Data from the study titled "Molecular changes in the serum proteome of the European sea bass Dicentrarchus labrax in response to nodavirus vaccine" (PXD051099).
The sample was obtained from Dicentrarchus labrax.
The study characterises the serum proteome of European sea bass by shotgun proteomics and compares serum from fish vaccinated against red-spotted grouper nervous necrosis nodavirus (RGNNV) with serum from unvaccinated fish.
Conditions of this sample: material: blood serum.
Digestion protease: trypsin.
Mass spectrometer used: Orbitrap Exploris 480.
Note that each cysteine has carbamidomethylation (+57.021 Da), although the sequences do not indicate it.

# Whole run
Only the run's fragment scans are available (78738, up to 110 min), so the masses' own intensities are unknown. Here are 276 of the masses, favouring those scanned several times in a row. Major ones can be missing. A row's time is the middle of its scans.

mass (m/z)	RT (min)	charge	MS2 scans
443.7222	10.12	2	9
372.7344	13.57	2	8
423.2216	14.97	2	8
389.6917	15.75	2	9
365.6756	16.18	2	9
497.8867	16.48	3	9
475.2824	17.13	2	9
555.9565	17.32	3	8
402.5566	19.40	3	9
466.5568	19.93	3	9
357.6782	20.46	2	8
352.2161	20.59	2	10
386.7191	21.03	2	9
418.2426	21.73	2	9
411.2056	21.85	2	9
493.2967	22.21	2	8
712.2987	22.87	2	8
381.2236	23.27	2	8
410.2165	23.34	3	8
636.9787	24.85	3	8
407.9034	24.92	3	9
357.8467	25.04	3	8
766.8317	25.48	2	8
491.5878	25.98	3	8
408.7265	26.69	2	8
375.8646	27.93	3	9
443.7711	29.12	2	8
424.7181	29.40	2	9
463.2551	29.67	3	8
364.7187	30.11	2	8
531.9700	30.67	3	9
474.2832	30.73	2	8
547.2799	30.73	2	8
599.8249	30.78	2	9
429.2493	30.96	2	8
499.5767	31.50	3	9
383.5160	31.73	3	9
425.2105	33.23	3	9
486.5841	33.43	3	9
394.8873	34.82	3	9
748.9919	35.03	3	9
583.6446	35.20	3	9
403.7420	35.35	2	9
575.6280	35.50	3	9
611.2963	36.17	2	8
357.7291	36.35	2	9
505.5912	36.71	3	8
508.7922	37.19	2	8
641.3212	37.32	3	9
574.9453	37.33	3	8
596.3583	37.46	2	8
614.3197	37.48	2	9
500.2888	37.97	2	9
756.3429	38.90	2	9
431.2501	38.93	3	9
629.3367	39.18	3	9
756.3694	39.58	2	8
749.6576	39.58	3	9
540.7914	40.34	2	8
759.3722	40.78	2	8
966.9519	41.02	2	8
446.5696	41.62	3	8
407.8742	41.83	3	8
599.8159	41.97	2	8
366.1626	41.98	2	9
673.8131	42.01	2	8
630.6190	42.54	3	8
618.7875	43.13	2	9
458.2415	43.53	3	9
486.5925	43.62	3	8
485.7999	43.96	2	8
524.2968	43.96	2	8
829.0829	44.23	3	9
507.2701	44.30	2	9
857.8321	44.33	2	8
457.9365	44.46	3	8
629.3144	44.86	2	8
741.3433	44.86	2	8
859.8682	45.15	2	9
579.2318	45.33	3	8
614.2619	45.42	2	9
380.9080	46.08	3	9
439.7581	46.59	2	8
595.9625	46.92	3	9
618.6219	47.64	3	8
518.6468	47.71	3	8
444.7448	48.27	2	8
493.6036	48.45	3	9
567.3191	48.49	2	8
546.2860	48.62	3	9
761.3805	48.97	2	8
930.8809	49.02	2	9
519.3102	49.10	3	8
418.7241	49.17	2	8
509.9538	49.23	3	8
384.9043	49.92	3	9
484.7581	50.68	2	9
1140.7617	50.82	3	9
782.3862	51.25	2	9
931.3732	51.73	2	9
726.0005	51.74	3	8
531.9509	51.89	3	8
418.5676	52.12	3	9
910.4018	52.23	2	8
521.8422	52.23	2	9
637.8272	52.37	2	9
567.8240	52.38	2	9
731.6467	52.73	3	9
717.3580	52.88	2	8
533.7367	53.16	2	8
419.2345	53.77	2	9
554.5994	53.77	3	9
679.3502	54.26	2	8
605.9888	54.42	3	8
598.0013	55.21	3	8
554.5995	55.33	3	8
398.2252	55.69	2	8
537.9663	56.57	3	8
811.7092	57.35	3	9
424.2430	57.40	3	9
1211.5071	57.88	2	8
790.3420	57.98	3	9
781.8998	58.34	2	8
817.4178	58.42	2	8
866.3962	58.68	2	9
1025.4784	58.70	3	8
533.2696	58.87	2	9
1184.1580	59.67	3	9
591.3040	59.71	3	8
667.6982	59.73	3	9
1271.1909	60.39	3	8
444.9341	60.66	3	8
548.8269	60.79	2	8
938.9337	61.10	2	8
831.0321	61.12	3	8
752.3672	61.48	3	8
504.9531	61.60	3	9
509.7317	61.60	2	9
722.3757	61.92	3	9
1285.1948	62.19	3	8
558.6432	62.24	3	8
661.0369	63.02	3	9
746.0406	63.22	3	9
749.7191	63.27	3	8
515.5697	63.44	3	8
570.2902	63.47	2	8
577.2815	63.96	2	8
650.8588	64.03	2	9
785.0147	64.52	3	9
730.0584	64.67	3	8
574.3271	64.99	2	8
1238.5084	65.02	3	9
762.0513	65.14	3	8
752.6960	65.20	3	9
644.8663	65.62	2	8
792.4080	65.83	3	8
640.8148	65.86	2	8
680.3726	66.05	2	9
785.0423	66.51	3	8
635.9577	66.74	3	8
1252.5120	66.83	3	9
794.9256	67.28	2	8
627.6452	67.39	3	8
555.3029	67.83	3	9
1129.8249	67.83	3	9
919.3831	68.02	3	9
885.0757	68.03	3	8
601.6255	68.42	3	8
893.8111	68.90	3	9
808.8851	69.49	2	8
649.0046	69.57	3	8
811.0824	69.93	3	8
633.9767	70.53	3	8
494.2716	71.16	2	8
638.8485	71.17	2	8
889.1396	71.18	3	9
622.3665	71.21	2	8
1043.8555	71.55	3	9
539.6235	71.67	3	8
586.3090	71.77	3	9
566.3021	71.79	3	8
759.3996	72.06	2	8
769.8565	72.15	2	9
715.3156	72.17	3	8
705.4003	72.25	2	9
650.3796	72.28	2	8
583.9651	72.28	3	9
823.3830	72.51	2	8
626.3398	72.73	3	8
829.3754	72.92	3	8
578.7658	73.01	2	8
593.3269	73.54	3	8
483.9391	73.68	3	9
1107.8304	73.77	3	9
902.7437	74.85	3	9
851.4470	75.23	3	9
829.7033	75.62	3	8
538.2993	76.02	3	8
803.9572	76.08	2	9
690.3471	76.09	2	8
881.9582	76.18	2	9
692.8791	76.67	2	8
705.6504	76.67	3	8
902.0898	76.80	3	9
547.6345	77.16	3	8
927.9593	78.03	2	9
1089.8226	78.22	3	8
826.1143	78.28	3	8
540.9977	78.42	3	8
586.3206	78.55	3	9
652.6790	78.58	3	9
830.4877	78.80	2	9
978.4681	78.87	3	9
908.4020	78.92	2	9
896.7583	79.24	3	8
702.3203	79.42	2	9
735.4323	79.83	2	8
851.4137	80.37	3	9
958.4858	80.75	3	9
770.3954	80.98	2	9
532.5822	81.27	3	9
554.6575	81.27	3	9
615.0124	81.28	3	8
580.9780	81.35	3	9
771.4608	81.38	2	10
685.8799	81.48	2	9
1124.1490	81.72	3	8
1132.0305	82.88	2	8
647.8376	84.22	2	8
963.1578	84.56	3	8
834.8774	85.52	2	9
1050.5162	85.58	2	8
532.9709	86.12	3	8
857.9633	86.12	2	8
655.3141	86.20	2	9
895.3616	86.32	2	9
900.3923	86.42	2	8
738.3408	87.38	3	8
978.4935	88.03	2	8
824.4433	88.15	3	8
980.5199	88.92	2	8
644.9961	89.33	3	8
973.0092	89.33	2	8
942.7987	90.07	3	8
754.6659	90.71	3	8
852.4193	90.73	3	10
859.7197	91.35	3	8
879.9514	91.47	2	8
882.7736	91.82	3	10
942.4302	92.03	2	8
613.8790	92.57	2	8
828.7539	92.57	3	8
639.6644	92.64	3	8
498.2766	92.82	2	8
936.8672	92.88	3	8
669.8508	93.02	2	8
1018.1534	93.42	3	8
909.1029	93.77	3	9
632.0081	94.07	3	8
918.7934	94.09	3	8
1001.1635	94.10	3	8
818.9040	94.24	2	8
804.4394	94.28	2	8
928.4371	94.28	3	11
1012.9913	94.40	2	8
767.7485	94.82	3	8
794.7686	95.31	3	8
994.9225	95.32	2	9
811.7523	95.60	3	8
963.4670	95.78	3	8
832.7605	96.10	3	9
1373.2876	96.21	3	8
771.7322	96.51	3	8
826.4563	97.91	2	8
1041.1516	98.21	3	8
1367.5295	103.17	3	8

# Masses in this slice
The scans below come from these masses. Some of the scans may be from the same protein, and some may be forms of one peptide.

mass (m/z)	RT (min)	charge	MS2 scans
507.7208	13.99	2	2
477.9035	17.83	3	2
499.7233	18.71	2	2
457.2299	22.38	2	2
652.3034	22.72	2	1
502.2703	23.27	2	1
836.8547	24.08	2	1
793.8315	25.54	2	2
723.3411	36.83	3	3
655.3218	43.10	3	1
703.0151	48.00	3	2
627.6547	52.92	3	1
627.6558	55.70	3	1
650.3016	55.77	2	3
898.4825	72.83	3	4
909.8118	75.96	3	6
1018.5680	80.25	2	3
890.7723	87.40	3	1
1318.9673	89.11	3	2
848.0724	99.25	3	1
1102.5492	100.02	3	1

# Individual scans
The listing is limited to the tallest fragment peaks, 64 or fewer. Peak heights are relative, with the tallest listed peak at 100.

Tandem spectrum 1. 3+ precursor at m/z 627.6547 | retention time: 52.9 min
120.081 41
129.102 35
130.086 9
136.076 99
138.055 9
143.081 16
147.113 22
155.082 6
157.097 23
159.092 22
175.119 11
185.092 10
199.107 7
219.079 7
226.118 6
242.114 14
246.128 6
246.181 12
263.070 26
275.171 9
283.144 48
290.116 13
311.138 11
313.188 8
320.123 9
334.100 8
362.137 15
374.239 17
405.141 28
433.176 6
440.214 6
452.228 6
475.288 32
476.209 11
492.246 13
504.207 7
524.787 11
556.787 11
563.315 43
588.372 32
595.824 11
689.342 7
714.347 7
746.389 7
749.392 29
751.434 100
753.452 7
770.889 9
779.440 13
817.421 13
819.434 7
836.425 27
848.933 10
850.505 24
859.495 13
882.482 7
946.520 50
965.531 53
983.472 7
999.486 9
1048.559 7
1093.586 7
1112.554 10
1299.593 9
Annotated peaks:
- Imm-Y, 136.076
- y5, 563.315
- y6, 749.392
- y7, 836.425
- a2, 157.097
- Imm-W, 159.092
- b3, 242.114
- y1, 175.119
- b2, 185.092
- y15²⁺, 848.933
- y8, 999.486
- y11, 1299.593
- y13²⁺, 770.889
- y12²⁺, 714.347
Proposed sequence: SPGVLKDGQYSWSSTLR
Chance of being right: 99%
Close rivals: none in contention
From: a variant or close relative of Ig-like domain-containing protein (A0A8P4KJK4)
Likely interfering peptide: AAM[Oxidation]DVYLTQVK, 2+, precursor 627.82. Ions: b2 143.081, y1 147.113, y2 246.181, b3 290.116, y3 374.239, b4 405.141, y4 475.288, b5 504.207, y5 588.372, y6 751.434, y7 850.505, y8 965.531

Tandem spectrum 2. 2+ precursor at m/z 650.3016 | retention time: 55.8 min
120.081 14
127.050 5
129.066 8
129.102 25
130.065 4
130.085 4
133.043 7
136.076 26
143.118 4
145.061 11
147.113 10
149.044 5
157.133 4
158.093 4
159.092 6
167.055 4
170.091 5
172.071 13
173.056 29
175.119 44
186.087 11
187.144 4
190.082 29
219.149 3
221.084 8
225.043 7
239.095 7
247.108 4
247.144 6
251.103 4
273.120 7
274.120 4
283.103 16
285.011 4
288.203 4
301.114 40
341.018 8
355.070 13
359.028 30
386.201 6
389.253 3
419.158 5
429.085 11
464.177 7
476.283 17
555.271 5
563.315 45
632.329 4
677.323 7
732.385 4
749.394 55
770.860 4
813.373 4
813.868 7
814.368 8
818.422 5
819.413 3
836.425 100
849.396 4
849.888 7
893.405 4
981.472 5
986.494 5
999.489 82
Relative to scan 1, this peptide measures about 581.35 Da lighter. Recurring here: scan 1's y1, y5, y6, y7 and y8.
Annotated peaks:
- y7, 836.425
- y8, 999.489
- y6, 749.394
- y5, 563.315
- y1, 175.119
- b3, 301.114
- b2, 173.056
- Imm-Y, 136.076
- y4, 476.283
- b3-H2O, 283.103
- a2, 145.061
- int(GQ), 186.087
- a3, 273.120
- b4, 464.177
- Imm-W, 159.092
- y9-H2O²⁺, 555.271
- y8-H2O, 981.472
- y7-H2O, 818.422
- y2, 288.203
- y1-NH3, 158.093
- int(SW), 274.120
- int(YS), 251.103
- y3, 389.253
Proposed sequence: DGQYSWSSTLR
Chance of being right: 99%
Close rivals: none in contention
From: a variant or close relative of Ig-like domain-containing protein (A0A8P4KJK4)

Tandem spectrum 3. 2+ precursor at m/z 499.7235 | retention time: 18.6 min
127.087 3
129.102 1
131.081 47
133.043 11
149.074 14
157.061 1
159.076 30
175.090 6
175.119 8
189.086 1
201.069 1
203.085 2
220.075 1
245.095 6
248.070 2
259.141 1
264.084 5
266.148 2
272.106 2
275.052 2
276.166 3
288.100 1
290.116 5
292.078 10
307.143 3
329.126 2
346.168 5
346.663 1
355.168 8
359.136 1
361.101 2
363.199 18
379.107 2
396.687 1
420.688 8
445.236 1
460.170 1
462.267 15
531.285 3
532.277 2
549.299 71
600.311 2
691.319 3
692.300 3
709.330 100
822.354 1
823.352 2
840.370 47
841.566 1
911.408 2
Annotated peaks:
- y6, 709.330
- y5, 549.299
- a2, 131.081
- y7, 840.370
- b2, 159.076
- y3, 363.199
- y4, 462.267
- Imm-C(cam), 133.043
- int(MC), 292.078
- y6²⁺, 355.168
- y1, 175.119
- y7²⁺, 420.688
- int(AM-CO), 175.090
- y3-NH3, 346.168
- b3, 290.116
- int(MC-CO), 264.084
- y6-NH3, 692.300
- y5-H2O, 531.285
- y6-H2O, 691.319
- y2, 276.166
- int(AM), 203.085
- b3-H2O, 272.106
- int(CS), 248.070
- y8, 911.408
- int(MCS-H2O), 361.101
- int(MCS), 379.107
- y5-H2O²⁺, 266.148
- y5-NH3, 532.277
- y7-H2O, 822.354
- int(ST), 189.086
- int(CS-CO), 220.075
- y4-NH3, 445.236
- y2-NH3, 259.141
Proposed sequence: SAMCSVSTR
Chance of being right: 99%
Close rivals: none in contention
From: Protein LEG1 homolog (LOC127368597, A0A8C4DM26)

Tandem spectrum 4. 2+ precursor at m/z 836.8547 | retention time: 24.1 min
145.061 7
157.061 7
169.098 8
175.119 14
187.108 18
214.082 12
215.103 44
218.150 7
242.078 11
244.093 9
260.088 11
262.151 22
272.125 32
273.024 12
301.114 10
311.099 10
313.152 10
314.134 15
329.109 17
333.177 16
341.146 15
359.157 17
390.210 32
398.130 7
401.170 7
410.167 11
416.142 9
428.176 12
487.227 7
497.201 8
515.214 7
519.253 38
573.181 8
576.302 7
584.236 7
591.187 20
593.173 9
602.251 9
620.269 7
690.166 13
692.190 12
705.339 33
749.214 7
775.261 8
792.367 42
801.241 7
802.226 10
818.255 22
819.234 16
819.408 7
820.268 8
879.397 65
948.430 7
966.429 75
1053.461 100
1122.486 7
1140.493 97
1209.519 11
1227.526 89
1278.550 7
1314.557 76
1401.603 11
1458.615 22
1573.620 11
Annotated peaks:
- y9, 1053.461
- y10, 1140.493
- y11, 1227.526
- y12, 1314.557
- y8, 966.429
- y7, 879.397
- b2, 215.103
- y6, 792.367
- y4, 519.253
- y5, 705.339
- y3, 390.210
- b3, 272.125
- y2, 262.151
- y14, 1458.615
- a2, 187.108
- b4, 359.157
- b4-H2O, 341.146
- y1, 175.119
- b5-H2O, 428.176
- int(DGS-H2O), 242.078
- y11-H2O, 1209.519
- int(DGS), 260.088
- int(GS), 145.061
- b6-H2O, 515.214
- y10-H2O, 1122.486
Proposed sequence: VDGSSSSSSSSWEQSR
Chance of being right: 99%
Close rivals: none in contention
From: a variant or close relative of Ig-like domain-containing protein (A0A8P4KJK4)

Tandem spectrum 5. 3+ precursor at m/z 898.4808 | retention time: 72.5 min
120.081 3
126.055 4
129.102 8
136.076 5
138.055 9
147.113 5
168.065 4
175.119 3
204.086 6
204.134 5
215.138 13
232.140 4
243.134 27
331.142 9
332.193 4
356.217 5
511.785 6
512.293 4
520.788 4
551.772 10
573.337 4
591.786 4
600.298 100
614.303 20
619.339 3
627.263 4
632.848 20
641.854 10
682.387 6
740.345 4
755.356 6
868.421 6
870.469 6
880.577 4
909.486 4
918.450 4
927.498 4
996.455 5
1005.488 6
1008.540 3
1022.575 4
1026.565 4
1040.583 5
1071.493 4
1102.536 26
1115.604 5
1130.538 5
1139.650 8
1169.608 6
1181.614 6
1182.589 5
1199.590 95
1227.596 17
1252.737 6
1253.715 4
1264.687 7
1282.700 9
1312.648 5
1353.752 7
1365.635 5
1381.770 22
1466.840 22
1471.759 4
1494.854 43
Annotated peaks:
- y11²⁺, 600.298
- y11, 1199.590
- b14, 1494.854
- b2, 243.134
- y10, 1102.536
- b13, 1381.770
- b12-H2O²⁺, 632.848
- a2, 215.138
- y10²⁺, 551.772
- b12²⁺, 641.854
- b12, 1282.700
- y1-H2O, 129.102
- b12-H2O, 1264.687
- b13-H2O²⁺, 682.387
- y9, 1005.488
- y22²⁺, 1169.608
- b8, 870.469
- y1, 147.113
- b3, 356.217
- y2, 204.134
- y11-NH3²⁺, 591.786
- int(PPSSEE), 627.263
- y5, 573.337
- y3, 332.193
- y8, 918.450
Proposed sequence: LEIGSDVRPTLTVLPPSSEELQQGK
Chance of being right: 99%
Close rivals: none in contention
From: a variant or close relative of Ig-like domain-containing protein (A0A8P4KJK4)

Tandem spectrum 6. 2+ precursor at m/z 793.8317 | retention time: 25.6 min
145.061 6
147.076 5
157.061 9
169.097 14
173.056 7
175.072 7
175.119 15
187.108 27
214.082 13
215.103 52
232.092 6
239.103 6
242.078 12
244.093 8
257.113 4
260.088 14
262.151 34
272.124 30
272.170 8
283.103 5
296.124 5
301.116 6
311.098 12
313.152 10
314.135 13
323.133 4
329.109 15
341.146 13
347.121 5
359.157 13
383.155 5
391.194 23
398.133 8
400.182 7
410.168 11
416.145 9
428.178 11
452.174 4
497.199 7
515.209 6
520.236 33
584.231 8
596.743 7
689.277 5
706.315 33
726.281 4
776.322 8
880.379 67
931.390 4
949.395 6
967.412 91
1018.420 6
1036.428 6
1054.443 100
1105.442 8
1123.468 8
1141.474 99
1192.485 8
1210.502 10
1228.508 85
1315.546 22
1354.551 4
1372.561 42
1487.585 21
Annotated peaks:
- y9, 1054.443
- y10, 1141.474
- y8, 967.412
- y11, 1228.508
- y7, 880.379
- b2, 215.103
- y13, 1372.561
- y2, 262.151
- y5, 706.315
- y4, 520.236
- b3, 272.124
- a2, 187.108
- y3, 391.194
- y12, 1315.546
- y14, 1487.585
- y1, 175.119
- int(DGS), 260.088
- int(GSS-H2O), 214.082
- b4, 359.157
- b4-H2O, 341.146
- int(DGS-H2O), 242.078
- b5-H2O, 428.178
- y11-H2O, 1210.502
- int(SS-H2O), 157.061
- y10-H2O, 1123.468
- y6-NH3, 776.322
- int(DG), 173.056
- int(SS), 175.072
- int(GS), 145.061
- b6-H2O, 515.209
- y9-H2O, 1036.428
- int(GSS), 232.092
- y8-H2O, 949.395
- int(DGSS), 347.121
- int(SS-CO), 147.076
- b8-H2O, 689.277
- y13-H2O, 1354.551
Proposed sequence: VDGSSSSSSSWEESR
Chance of being right: 99%
Close rivals: none in contention
From: a variant or close relative of Ig-like domain-containing protein (A0A8P4KJK4)

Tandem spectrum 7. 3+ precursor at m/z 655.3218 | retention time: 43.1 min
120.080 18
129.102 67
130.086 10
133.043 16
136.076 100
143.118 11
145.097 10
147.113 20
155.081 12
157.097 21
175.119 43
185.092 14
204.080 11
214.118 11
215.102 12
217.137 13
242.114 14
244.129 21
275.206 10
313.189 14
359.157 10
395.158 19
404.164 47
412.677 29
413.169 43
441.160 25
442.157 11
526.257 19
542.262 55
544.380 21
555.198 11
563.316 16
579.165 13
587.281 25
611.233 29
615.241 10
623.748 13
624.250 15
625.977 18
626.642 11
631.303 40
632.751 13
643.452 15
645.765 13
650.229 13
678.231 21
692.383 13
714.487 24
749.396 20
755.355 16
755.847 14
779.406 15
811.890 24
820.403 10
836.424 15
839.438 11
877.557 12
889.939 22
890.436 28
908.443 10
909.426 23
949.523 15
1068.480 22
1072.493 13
Annotated peaks:
- Imm-Y, 136.076
- y1, 175.119
- y15²⁺+i, 890.436
- y13²⁺, 811.890
- y7, 909.426
- y15²⁺, 889.939
- a2, 157.097
- y6, 749.396
- y16³⁺, 625.977
- Imm-C(cam), 133.043
- y5, 563.316
- y12²⁺, 755.355
- b3, 242.114
- b2, 185.092
- y8, 1072.493
- a3, 214.118
Proposed sequence: SPGVLKDGHYCWSSTLR with an M+1 precursor
Chance of being right: 99%
Close rivals: none in contention
From: a variant or close relative of Ig-like domain-containing protein (A0A8P4KJK4)

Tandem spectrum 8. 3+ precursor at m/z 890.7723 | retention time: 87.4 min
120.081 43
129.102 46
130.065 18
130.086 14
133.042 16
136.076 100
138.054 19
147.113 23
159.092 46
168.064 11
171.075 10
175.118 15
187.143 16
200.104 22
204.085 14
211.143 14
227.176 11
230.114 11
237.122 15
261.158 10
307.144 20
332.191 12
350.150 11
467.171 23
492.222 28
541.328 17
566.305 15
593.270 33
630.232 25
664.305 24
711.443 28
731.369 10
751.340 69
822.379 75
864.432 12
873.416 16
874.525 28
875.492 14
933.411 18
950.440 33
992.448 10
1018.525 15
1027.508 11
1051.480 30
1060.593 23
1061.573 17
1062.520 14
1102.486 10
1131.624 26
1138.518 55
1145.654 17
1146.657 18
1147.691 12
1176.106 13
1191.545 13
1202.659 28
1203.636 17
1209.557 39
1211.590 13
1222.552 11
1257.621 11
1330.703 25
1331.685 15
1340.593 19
Annotated peaks:
- Imm-Y, 136.076
- y8, 822.379
- y7, 751.340
- y11, 1138.518
- Imm-W, 159.092
- y1-H2O, 129.102
- y12, 1209.557
- y5, 593.270
- y9, 950.440
- y10, 1051.480
- b11, 1202.659
- y4, 492.222
- b7, 711.443
- b10, 1131.624
- b12, 1330.703
- y6, 664.305
- b9, 1060.593
- y1, 147.113
- int(AQ), 200.104
- y13, 1340.593
- y9-NH3, 933.411
- b5, 541.328
- Imm-C(cam), 133.042
- b10²⁺, 566.305
- y1-NH3, 130.086
- y12-H2O, 1191.545
- y3, 332.191
- int(LL), 227.176
- int(YW), 350.150
- int(TQ), 230.114
- b13²⁺, 731.369
Proposed sequence: KDALLGLYWAAQMASTQASATCNAK
Chance of being right: 99%
Close rivals: none in contention
From: Protein LEG1 homolog (LOC127368597, A0A8C4DM26)

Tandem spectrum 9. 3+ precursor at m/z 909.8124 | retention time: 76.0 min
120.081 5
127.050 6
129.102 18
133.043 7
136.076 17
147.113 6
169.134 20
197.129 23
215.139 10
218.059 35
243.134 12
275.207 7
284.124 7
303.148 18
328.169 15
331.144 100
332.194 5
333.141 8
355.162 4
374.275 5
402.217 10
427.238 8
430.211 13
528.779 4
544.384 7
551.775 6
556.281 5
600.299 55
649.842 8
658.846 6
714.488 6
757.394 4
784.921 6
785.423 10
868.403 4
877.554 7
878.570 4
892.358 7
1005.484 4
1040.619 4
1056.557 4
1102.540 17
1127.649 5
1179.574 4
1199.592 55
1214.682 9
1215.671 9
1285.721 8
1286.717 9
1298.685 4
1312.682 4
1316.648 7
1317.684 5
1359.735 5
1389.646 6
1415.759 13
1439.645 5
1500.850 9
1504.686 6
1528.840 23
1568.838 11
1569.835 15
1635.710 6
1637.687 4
Annotated peaks:
- y11, 1199.592
- y11²⁺, 600.299
- y1-H2O, 129.102
- y10, 1102.540
- b2, 243.134
- a2, 215.139
- y10²⁺, 551.775
- y1, 147.113
- y3, 332.194
- y9, 1005.484
- y12, 1312.682
Proposed sequence: LEVGSDVRPTLM[Oxidation]VLPPSSEELQQGK with an M+2 precursor
Chance of being right: 90%
Close rivals: none in contention
From: a variant or close relative of Ig-like domain-containing protein (A0A8P4KJK4)

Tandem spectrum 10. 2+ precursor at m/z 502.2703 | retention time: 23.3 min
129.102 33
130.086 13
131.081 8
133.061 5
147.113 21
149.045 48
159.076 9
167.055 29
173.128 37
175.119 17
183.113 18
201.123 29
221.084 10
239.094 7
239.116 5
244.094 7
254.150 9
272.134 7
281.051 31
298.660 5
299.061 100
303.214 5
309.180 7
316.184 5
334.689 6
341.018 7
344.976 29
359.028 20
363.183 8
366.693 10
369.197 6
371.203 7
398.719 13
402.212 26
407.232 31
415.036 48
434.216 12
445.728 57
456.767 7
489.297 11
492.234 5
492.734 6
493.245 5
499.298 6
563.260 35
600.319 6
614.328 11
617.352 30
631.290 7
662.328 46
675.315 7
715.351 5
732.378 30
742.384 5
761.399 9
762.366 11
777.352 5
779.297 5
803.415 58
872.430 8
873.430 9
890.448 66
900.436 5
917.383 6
Annotated peaks:
- y7, 890.448
- y6, 803.415
- y7²⁺, 445.728
- a2, 173.128
- y1-H2O, 129.102
- y4, 617.352
- y5, 732.378
- b2, 201.123
- y6²⁺, 402.212
- y1, 147.113
- b2-H2O, 183.113
- y1-NH3, 130.086
- y3, 489.297
- y5²⁺, 366.693
- y7-H2O+i, 873.430
- b3-H2O, 254.150
- y7-H2O, 872.430
- y4²⁺, 309.180
- y5-NH3, 715.351
- y2, 303.214
Proposed sequence: LSADQWRK
Chance of being right: 80%
Close rivals: ISADQWRK (confidence 20%)
Leucine and isoleucine cannot be told apart here.
From: a variant or close relative of Ig-like domain-containing protein (A0A8P4KJK4)
Likely interfering peptide: DRVKDQVVEMQR, 3+, precursor 501.60. Ions: y1 175.119, b2 272.134, b3 371.203, y3 434.216, b4 499.298, y4 563.260, b5 614.328, y5 662.328, b6 742.384, y6 761.399

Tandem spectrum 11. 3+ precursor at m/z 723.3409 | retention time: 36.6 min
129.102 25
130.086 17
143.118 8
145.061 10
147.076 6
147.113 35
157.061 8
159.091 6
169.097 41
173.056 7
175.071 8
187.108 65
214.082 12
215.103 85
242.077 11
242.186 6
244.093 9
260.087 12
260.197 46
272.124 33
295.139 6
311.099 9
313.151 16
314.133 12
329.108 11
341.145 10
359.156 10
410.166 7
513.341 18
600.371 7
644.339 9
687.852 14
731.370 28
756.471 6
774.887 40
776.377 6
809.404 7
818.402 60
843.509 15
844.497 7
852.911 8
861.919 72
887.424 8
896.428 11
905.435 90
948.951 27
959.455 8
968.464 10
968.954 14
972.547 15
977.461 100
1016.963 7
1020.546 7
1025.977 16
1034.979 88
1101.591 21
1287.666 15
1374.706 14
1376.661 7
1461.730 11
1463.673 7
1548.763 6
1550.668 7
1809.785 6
Relative to scan 6, the neutral mass is about 581.35 Da heavier. Recurring here: that scan's b2, b3 and b4. Shifted by that mass: scan 6's y1 to 756.471 (y7 here), y2 to 843.509 (y8 here), y3 to 972.547 (y9 here), y4 to 1101.591 (y10 here), y5 to 1287.666 (y11 here).
Annotated peaks:
- y19²⁺, 977.461
- y17²⁺, 905.435
- y20²⁺, 1034.979
- b2, 215.103
- y16²⁺, 861.919
- a2, 187.108
- y15²⁺, 818.402
- y2, 260.197
- y14²⁺, 774.887
- y1, 147.113
- b3, 272.124
- y13²⁺, 731.370
- y18²⁺, 948.951
- y1-H2O, 129.102
- y10, 1101.591
- y5, 513.341
- y1-NH3, 130.086
- y20-H2O²⁺, 1025.977
- y11, 1287.666
- y9, 972.547
- y8, 843.509
- y19-NH3²⁺, 968.954
- y12, 1374.706
- y12²⁺, 687.852
- int(DGS), 260.087
- y13, 1461.730
- y17-H2O²⁺, 896.428
- int(DGS-H2O), 242.077
- y19-H2O²⁺, 968.464
- b4-H2O, 341.145
- int(GS), 145.061
- b4, 359.156
- y11²⁺, 644.339
- int(SS-H2O), 157.061
- int(SS), 175.071
- y16-H2O²⁺, 852.911
- y6, 600.371
- int(DG), 173.056
- y15-H2O²⁺, 809.404
- y14, 1548.763
- y2-H2O, 242.186
- y7, 756.471
- Imm-W, 159.091
- int(SS-CO), 147.076
Proposed sequence: VDGSSSSSSSWEESRSPGVLK
Chance of being right: 99%
Close rivals: none in contention
From: a variant or close relative of Ig-like domain-containing protein (A0A8P4KJK4)

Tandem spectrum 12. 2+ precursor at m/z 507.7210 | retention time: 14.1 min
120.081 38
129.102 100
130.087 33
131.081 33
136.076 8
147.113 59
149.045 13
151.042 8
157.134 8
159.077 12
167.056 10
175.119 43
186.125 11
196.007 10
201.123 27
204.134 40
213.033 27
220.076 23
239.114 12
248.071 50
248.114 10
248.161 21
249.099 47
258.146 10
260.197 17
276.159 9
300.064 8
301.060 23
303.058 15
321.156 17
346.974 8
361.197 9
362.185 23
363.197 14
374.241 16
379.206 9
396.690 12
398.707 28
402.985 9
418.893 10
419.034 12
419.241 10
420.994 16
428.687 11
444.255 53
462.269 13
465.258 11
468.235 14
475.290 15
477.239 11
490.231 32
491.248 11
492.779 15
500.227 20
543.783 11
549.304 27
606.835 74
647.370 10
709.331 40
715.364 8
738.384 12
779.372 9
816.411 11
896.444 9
Relative to scan 3, this peptide measures about 16.00 Da heavier. The peaks in common include scan 3's b2, y1, y3, y4, y5 and y6. Shifted by that mass, divided by the ion's charge: scan 3's y7²⁺ to 428.687.
Annotated peaks:
- y4-H2O, 444.255
- y1, 175.119
- y6, 709.331
- a2, 131.081
- y5, 549.304
- y3, 363.197
- y4, 462.269
- b2, 159.077
- y7-CH4SO²⁺, 396.690
- y7²⁺, 428.687
Proposed sequence: SAM[Oxidation]CSVSTR
Chance of being right: 99%
Close rivals: none in contention
From: Protein LEG1 homolog (LOC127368597, A0A8C4DM26)

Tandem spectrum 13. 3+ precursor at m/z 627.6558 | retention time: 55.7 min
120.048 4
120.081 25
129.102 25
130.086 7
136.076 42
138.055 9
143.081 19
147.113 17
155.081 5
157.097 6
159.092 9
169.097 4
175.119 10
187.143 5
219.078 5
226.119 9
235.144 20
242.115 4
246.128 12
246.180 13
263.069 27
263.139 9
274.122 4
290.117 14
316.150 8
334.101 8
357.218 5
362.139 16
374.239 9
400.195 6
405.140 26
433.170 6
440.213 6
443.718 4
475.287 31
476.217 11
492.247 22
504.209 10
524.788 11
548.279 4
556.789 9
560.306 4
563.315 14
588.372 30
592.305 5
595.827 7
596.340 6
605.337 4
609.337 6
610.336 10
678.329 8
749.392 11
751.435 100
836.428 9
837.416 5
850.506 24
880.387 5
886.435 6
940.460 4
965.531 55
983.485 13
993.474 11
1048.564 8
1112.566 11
The same precursor as scan 1, but 3 min later. Shared peaks include that scan's b3, y1, y5, y6 and y7.
Annotated peaks:
- Imm-Y, 136.076
- y5, 563.315
- y6, 749.392
- y1, 175.119
- Imm-W, 159.092
- y7, 836.428
- a2, 157.097
- b3, 242.115
Proposed sequence: SPGVLKDGQYSWSSTLR
Chance of being right: 90%
Close rivals: none in contention
From: a variant or close relative of Ig-like domain-containing protein (A0A8P4KJK4)
Likely interfering peptide: AAM[Oxidation]DVYLTQVK, 2+, precursor 627.82. Ions: b2 143.081, y1 147.113, y2 246.180, b3 290.117, y3 374.239, y4 475.287, b5 504.209, y5 588.372, y6 751.435, y7 850.506, y8 965.531, y9 1112.566

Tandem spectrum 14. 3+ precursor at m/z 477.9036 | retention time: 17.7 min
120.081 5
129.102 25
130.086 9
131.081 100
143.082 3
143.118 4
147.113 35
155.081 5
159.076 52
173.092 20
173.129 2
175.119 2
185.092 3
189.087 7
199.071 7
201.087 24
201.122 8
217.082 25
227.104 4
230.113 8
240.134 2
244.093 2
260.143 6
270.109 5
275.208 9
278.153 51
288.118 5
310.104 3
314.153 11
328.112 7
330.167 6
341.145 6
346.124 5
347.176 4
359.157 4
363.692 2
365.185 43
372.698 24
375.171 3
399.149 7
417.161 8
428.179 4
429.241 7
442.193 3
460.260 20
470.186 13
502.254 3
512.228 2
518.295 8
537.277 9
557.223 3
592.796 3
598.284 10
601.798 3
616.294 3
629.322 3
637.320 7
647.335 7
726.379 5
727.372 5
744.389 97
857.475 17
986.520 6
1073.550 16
Annotated peaks:
- a2, 131.081
- y6, 744.389
- b2, 159.076
- y1, 147.113
- int(ES), 217.082
- y1-H2O, 129.102
- int(AE), 201.087
- y6²⁺, 372.698
- int(AE-CO), 173.092
- y7, 857.475
- y9, 1073.550
- int(PENE), 470.186
- int(PENEK), 598.284
- y1-NH3, 130.086
- y9²⁺, 537.277
- y2, 275.208
- int(AESE), 417.161
- b3, 230.113
- y4, 518.295
- y5, 647.335
- y11²⁺, 637.320
- int(ES-H2O), 199.071
- int(ESE-H2O), 328.112
- int(ES-CO), 189.087
- y7²⁺, 429.241
- int(SEL), 330.167
- b4-H2O, 341.145
- y8, 986.520
- y6-H2O, 726.379
- int(AES-H2O), 270.109
- int(ESE), 346.124
- int(AES), 288.118
- b4, 359.157
- b5-H2O, 428.179
- int(PE), 227.104
- int(AA), 143.082
- b6-H2O, 557.223
- y10-H2O²⁺, 592.796
- y10²⁺, 601.798
- y5-H2O, 629.322
- y6-H2O²⁺, 363.692
- int(EN), 244.093
Proposed sequence: SAAESELPENEKK
Chance of being right: 99%
Close rivals: none in contention
From: Protein LEG1 homolog (LOC127368597, A0A8C4DM26)

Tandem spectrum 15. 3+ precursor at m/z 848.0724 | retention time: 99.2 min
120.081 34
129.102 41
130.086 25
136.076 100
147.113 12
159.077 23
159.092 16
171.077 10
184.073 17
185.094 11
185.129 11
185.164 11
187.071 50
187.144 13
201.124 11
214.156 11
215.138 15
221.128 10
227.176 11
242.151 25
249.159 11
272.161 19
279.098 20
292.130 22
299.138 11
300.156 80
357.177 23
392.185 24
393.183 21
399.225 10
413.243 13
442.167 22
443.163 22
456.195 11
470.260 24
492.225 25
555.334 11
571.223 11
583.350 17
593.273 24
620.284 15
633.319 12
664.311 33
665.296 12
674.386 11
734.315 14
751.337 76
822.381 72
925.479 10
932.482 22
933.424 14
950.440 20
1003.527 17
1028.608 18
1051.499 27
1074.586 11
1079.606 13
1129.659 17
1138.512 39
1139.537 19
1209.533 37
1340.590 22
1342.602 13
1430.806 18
Relative to scan 8, the neutral mass is about 128.10 Da lighter. Recurring here: scan 8's y6, y7, y8, y9, y10, y11, y12 and y13. Shifted by that mass: that scan's b7 to 583.350 (b6 here), b9 to 932.482 (b8 here), b10 to 1003.527 (b9 here).
Annotated peaks:
- Imm-Y, 136.076
- b3, 300.156
- y7, 751.337
- y8, 822.381
- b2, 187.071
- y1-H2O, 129.102
- y11, 1138.512
- y12, 1209.533
- y6, 664.311
- y10, 1051.499
- y1-NH3, 130.086
- y4, 492.225
- y5, 593.273
- b5, 470.260
- a2, 159.077
- y13, 1340.590
- b8, 932.482
- y9, 950.440
- a3, 272.161
- b9, 1003.527
- b6, 583.350
- Imm-W, 159.092
- y9-NH3, 933.424
- y7-NH3, 734.315
- b4, 413.243
- y1, 147.113
- int(AL), 185.129
- int(LL), 227.176
- y2-NH3, 201.124
Proposed sequence: DALLGLYWAAQMASTQASATCNAK
Chance of being right: 99%
Close rivals: none in contention
From: Protein LEG1 homolog (LOC127368597, A0A8C4DM26)

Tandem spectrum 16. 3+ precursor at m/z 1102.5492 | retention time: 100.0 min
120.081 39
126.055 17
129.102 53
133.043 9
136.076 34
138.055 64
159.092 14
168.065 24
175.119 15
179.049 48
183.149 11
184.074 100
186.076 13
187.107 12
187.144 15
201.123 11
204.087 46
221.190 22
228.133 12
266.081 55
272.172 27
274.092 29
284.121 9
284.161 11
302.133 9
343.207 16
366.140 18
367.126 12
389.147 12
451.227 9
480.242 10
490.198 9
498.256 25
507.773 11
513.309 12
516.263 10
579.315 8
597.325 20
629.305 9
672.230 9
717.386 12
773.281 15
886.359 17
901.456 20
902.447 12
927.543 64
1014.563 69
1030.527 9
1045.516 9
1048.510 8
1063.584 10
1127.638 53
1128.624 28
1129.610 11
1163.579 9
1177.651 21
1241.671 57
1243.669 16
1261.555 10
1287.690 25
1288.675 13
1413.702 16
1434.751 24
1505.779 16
Annotated peaks:
- b11, 1241.671
- y2, 266.081
- b10, 1127.638
- y1, 179.049
- Imm-F, 120.081
- b8, 901.456
- y8, 886.359
- y7, 773.281
- y3, 367.126
- b9²⁺, 507.773
- b8²⁺, 451.227
- b4, 490.198
- Imm-C(cam), 133.043
- y6, 672.230
- b19-NH3²⁺, 1045.516
Proposed sequence: GREM[Oxidation]LGQLLLNPSFATNTFLSIITGM[Oxidation]TTSC
Chance of being right: 90%
Close rivals: none in contention
From: Protein LEG1 homolog (LOC127368597, A0A8C4DM26)

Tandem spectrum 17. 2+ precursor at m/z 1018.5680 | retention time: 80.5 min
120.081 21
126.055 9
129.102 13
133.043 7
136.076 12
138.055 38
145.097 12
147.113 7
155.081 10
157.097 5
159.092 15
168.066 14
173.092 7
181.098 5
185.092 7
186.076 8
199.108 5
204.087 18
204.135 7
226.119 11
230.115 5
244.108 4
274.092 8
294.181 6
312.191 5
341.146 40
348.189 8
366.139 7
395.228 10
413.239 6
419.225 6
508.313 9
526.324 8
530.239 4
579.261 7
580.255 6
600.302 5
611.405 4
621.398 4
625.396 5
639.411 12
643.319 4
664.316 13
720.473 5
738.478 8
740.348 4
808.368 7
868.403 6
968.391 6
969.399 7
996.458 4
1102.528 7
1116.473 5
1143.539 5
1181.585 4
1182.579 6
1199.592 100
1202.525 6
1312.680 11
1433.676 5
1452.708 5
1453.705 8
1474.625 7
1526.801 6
Annotated peaks:
- y11, 1199.592
- y1-H2O, 129.102
- y12, 1312.680
- int(LPPS), 395.228
- y2, 204.135
- y10, 1102.528
- y1, 147.113
- int(PTLT), 413.239
- int(LPT-H2O), 294.181
- y11-NH3, 1182.579
- b6, 625.396
- int(LPT), 312.191
- y11²⁺, 600.302
- y11-H2O, 1181.585
Proposed sequence: VLPTLTVLPPSSEELQQGK
Chance of being right: 90%
Close rivals: none in contention
From: a variant or close relative of Ig-like domain-containing protein (A0A8P4KJK4)

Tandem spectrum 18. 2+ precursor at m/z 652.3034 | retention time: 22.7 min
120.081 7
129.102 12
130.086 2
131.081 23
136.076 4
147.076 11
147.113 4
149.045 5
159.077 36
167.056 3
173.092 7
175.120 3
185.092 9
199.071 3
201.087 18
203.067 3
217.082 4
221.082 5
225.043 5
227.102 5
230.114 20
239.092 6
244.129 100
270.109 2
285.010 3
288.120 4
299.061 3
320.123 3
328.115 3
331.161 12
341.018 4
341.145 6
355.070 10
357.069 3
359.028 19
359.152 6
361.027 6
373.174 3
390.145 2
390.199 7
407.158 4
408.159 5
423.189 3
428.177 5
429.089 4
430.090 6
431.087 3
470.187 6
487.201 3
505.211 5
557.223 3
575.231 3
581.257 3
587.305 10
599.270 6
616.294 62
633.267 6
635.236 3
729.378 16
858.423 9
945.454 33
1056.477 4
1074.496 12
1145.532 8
Relative to scan 14, this peptide measures about 128.10 Da lighter. Recurring here: that scan's b2, b3 and y1. Moved by the same mass: that scan's y4 to 390.199 (y3 here), y6 to 616.294 (y5 here), y7 to 729.378 (y6 here), y8 to 858.423 (y7 here), y9 to 945.454 (y8 here).
Annotated peaks:
- y5, 616.294
- b2, 159.077
- y8, 945.454
- a2, 131.081
- b3, 230.114
- int(AE), 201.087
- y6, 729.378
- y1-H2O, 129.102
- y9, 1074.496
- y7, 858.423
- y10, 1145.532
- int(AE-CO), 173.092
- y3, 390.199
- int(PENE), 470.187
- y5-NH3, 599.270
- b4-H2O, 341.145
- int(PE), 227.102
- b5-H2O, 428.177
- y1, 147.113
- int(AES), 288.120
- int(ES), 217.082
- y9-H2O, 1056.477
- b6-H2O, 557.223
- int(ES-H2O), 199.071
- y3-NH3, 373.174
- b6, 575.231
- y1-NH3, 130.086
- int(AES-H2O), 270.109
Proposed sequence: SAAESELPENEK
Chance of being right: 99%
Close rivals: none in contention
From: Protein LEG1 homolog (LOC127368597, A0A8C4DM26)

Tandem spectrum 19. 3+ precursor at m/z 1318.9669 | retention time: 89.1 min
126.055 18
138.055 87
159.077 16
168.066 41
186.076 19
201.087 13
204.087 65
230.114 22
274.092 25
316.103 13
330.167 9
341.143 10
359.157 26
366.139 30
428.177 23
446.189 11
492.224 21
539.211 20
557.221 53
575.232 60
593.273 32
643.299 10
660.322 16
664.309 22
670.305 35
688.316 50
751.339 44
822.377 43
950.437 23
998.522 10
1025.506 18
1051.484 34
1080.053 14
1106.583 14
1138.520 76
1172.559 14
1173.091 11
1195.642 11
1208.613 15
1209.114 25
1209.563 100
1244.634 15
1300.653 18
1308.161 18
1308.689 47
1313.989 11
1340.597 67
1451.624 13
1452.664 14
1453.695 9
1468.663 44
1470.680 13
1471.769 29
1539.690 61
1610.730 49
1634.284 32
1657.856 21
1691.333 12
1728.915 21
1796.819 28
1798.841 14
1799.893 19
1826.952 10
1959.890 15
Compared with scan 8, this peptide measures about 1284.58 Da heavier. Recurring here: that scan's y6, y7, y8, y9, y10, y11, y12 and y13. Shifted by that mass, divided by the ion's charge: scan 8's b10²⁺ to 1208.613 (b22²⁺ here).
Annotated peaks:
- y12, 1209.563
- y11, 1138.520
- y13, 1340.597
- y15, 1539.690
- b6, 575.232
- b6-H2O, 557.221
- b7, 688.316
- y16, 1610.730
- y14, 1468.663
- y7, 751.339
- y8, 822.377
- b7-H2O, 670.305
- y10, 1051.484
- y30²⁺, 1634.284
- y5, 593.273
- y17, 1796.819
- b4, 359.157
- b22²⁺+i, 1209.114
- y9, 950.437
- b5-H2O, 428.177
- y6, 664.309
- b3, 230.114
- y4, 492.224
- b24²⁺, 1308.161
- a7, 660.322
- b2, 159.077
- y18, 1959.890
- b22²⁺, 1208.613
- b20²⁺, 1080.053
- y14-NH3, 1451.624
- int(AE), 201.087
- b5, 446.189
- b21²⁺, 1173.091
- b4-H2O, 341.143
- b12²⁺, 643.299
- b19²⁺, 998.522
- int(SEL), 330.167
Proposed sequence: SAAESELPENEKKDALLGLYWAAQMASTQASATCNAK
Chance of being right: 99%
Close rivals: none in contention
From: Protein LEG1 homolog (LOC127368597, A0A8C4DM26)

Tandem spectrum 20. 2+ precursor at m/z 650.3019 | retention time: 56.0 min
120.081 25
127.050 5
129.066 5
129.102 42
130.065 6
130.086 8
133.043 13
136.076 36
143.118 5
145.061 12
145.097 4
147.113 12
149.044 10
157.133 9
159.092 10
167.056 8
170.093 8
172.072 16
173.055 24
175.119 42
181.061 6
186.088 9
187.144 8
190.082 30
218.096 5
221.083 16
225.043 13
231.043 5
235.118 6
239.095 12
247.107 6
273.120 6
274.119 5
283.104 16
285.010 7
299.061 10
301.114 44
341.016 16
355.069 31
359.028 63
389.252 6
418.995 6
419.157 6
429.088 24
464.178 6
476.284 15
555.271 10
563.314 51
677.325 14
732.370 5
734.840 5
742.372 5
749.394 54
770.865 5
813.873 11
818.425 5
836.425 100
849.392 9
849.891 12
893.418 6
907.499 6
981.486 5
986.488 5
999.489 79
The same precursor as scan 2 and at about the same time. Shared peaks include scan 2's b4, y1, y3, y4, y5, y6, y7 and y8.
Annotated peaks:
- y7, 836.425
- y8, 999.489
- y6, 749.394
- y5, 563.314
- b3, 301.114
- y1, 175.119
- Imm-Y, 136.076
- b2, 173.055
- b3-H2O, 283.104
- y4, 476.284
- a2, 145.061
- y9-H2O²⁺, 555.271
- Imm-W, 159.092
- int(GQ), 186.088
- a3, 273.120
- b4, 464.178
- y3, 389.252
- y6-NH3, 732.370
- y8-H2O, 981.486
- int(SW), 274.119
Proposed sequence: DGQYSWSSTLR
Chance of being right: 99%
Close rivals: none in contention
From: a variant or close relative of Ig-like domain-containing protein (A0A8P4KJK4)

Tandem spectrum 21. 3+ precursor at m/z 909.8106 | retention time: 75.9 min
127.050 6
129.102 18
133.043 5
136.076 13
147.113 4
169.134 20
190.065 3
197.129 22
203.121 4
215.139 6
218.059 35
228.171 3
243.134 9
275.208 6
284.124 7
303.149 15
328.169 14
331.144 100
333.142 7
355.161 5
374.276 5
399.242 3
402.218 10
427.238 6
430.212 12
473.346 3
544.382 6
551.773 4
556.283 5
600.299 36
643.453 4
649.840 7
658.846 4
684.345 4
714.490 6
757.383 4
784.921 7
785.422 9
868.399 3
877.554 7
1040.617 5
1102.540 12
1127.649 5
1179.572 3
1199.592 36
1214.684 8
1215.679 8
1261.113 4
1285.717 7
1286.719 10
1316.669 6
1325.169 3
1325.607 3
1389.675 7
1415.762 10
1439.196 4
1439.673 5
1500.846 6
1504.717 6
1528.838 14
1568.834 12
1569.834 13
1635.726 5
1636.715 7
Annotated peaks:
- y11²⁺, 600.299
- y11, 1199.592
- y1-H2O, 129.102
- y10, 1102.540
- b2, 243.134
- a2, 215.139
- y1, 147.113
- y10²⁺, 551.773
Proposed sequence: LEVGSDVRPTLM[Oxidation]VLPPSSEELQQGK with an M+2 precursor
Chance of being right: 60%
Close rivals: something else (confidence 40%)
From: a variant or close relative of Ig-like domain-containing protein (A0A8P4KJK4), if the peptide is right

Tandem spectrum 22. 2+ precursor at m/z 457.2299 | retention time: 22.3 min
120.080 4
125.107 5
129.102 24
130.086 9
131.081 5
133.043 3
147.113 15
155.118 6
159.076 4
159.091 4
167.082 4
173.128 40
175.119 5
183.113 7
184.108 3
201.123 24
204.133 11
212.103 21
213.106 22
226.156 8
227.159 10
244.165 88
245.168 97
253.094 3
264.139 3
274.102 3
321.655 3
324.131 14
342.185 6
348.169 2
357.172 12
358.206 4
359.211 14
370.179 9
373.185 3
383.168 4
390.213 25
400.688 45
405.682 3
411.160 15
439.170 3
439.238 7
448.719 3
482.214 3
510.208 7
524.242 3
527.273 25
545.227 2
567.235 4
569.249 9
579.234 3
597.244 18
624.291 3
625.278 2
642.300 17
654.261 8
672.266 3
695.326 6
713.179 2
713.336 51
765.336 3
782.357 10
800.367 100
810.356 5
Annotated peaks:
- y7, 800.367
- a3, 244.165
- y6, 713.336
- y7²⁺, 400.688
- a2, 173.128
- y3, 390.213
- y4, 527.273
- y1-H2O, 129.102
- b2, 201.123
- y5, 642.300
- int(SADH), 411.160
- y1, 147.113
- int(ADH), 324.131
- y6²⁺, 357.172
- y2, 204.133
- y7-H2O, 782.357
- y1-NH3, 130.086
- b2-H2O, 183.113
- int(ADHW), 510.208
- y6-H2O, 695.326
- int(SA-CO), 131.081
- int(SA), 159.076
- Imm-W, 159.091
- y4²⁺, 264.139
- y5-H2O, 624.291
- precursor-NH3²⁺, 448.719
- b5, 524.242
- y5²⁺, 321.655
- int(DH), 253.094
- y3-NH3, 373.185
- int(SAD), 274.102
- int(DHW), 439.170
- y5-NH3, 625.278
- y6-H2O²⁺, 348.169
Proposed sequence: LSADHWGK
Chance of being right: 99%
Close rivals: none in contention
From: a variant or close relative of Ig-like domain-containing protein (A0A8P4KJK4)

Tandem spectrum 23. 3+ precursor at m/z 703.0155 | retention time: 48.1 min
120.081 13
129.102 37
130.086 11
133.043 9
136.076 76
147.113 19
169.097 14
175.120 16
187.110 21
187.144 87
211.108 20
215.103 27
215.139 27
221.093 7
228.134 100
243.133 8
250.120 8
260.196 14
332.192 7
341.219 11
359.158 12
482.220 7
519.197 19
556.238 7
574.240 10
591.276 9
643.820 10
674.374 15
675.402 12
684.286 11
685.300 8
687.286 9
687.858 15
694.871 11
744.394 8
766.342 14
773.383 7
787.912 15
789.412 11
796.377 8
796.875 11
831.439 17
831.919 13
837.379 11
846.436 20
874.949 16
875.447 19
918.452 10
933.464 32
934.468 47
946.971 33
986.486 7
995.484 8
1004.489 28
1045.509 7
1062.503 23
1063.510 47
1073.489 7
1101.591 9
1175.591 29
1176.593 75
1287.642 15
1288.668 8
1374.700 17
Annotated peaks:
- y1-H2O, 129.102
- y18²⁺, 946.971
- y19²⁺, 1004.489
- b2, 215.103
- a2, 187.110
- y16²⁺+i, 875.447
- y1, 147.113
- y12, 1374.700
- y15²⁺, 831.439
- y16²⁺, 874.949
- y12²⁺, 687.858
- y14²⁺, 787.912
- y2, 260.196
- b4, 359.158
- y1-NH3, 130.086
- b16-H2O²⁺, 837.379
- y17²⁺, 918.452
- y10, 1101.591
- y13²⁺, 744.394
- y19-H2O²⁺, 995.484
Proposed sequence: VDGSSSSISWEESRSPGVLK
Chance of being right: 99%
Close rivals: none in contention
From: a variant or close relative of Ig-like domain-containing protein (A0A8P4KJK4)

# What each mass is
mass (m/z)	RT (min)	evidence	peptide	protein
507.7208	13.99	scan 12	SAM[Oxidation]CSVSTR	Protein LEG1 homolog (A0A8C4DM26)
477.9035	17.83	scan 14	SAAESELPENEKK	Protein LEG1 homolog (A0A8C4DM26)
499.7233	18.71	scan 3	SAMCSVSTR	Protein LEG1 homolog (A0A8C4DM26)
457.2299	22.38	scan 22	LSADHWGK	a variant or close relative of Ig-like domain-containing protein (A0A8P4KJK4)
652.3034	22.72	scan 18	SAAESELPENEK	Protein LEG1 homolog (A0A8C4DM26)
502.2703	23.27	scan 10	LSADQWRK (I or L uncertain)	a variant or close relative of Ig-like domain-containing protein (A0A8P4KJK4)
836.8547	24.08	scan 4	VDGSSSSSSSSWEQSR	a variant or close relative of Ig-like domain-containing protein (A0A8P4KJK4)
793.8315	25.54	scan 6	VDGSSSSSSSWEESR	a variant or close relative of Ig-like domain-containing protein (A0A8P4KJK4)
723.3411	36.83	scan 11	VDGSSSSSSSWEESRSPGVLK	a variant or close relative of Ig-like domain-containing protein (A0A8P4KJK4)
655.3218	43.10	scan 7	SPGVLKDGHYCWSSTLR with an M+1 precursor	a variant or close relative of Ig-like domain-containing protein (A0A8P4KJK4)
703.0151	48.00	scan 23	VDGSSSSISWEESRSPGVLK	a variant or close relative of Ig-like domain-containing protein (A0A8P4KJK4)
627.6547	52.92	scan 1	SPGVLKDGQYSWSSTLR	a variant or close relative of Ig-like domain-containing protein (A0A8P4KJK4)
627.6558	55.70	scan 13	SPGVLKDGQYSWSSTLR	a variant or close relative of Ig-like domain-containing protein (A0A8P4KJK4)
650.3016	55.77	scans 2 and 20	DGQYSWSSTLR	a variant or close relative of Ig-like domain-containing protein (A0A8P4KJK4)
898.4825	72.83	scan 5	LEIGSDVRPTLTVLPPSSEELQQGK	a variant or close relative of Ig-like domain-containing protein (A0A8P4KJK4)
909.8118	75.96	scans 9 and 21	LEVGSDVRPTLM[Oxidation]VLPPSSEELQQGK with an M+2 precursor	a variant or close relative of Ig-like domain-containing protein (A0A8P4KJK4)
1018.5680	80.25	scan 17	VLPTLTVLPPSSEELQQGK	a variant or close relative of Ig-like domain-containing protein (A0A8P4KJK4)
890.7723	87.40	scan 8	KDALLGLYWAAQMASTQASATCNAK	Protein LEG1 homolog (A0A8C4DM26)
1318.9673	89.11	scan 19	SAAESELPENEKKDALLGLYWAAQMASTQASATCNAK	Protein LEG1 homolog (A0A8C4DM26)
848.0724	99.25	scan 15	DALLGLYWAAQMASTQASATCNAK	Protein LEG1 homolog (A0A8C4DM26)
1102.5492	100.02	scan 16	GREM[Oxidation]LGQLLLNPSFATNTFLSIITGM[Oxidation]TTSC	Protein LEG1 homolog (A0A8C4DM26)

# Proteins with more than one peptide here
- Scans 1, 2, 4, 5, 6, 7, 9, 10, 11, 13, 17, 20, 22 and 23: 12 peptides of Ig-like domain-containing protein (A0A8P4KJK4) or of its close relatives. Scan 21 may belong here too.
- Scans 3, 8, 12, 14, 15, 16, 18 and 19: 7 peptides of Protein LEG1 homolog (LOC127368597, A0A8C4DM26). These scans cover residues 196-232, 321-329 and 332-361 of its 361 residues.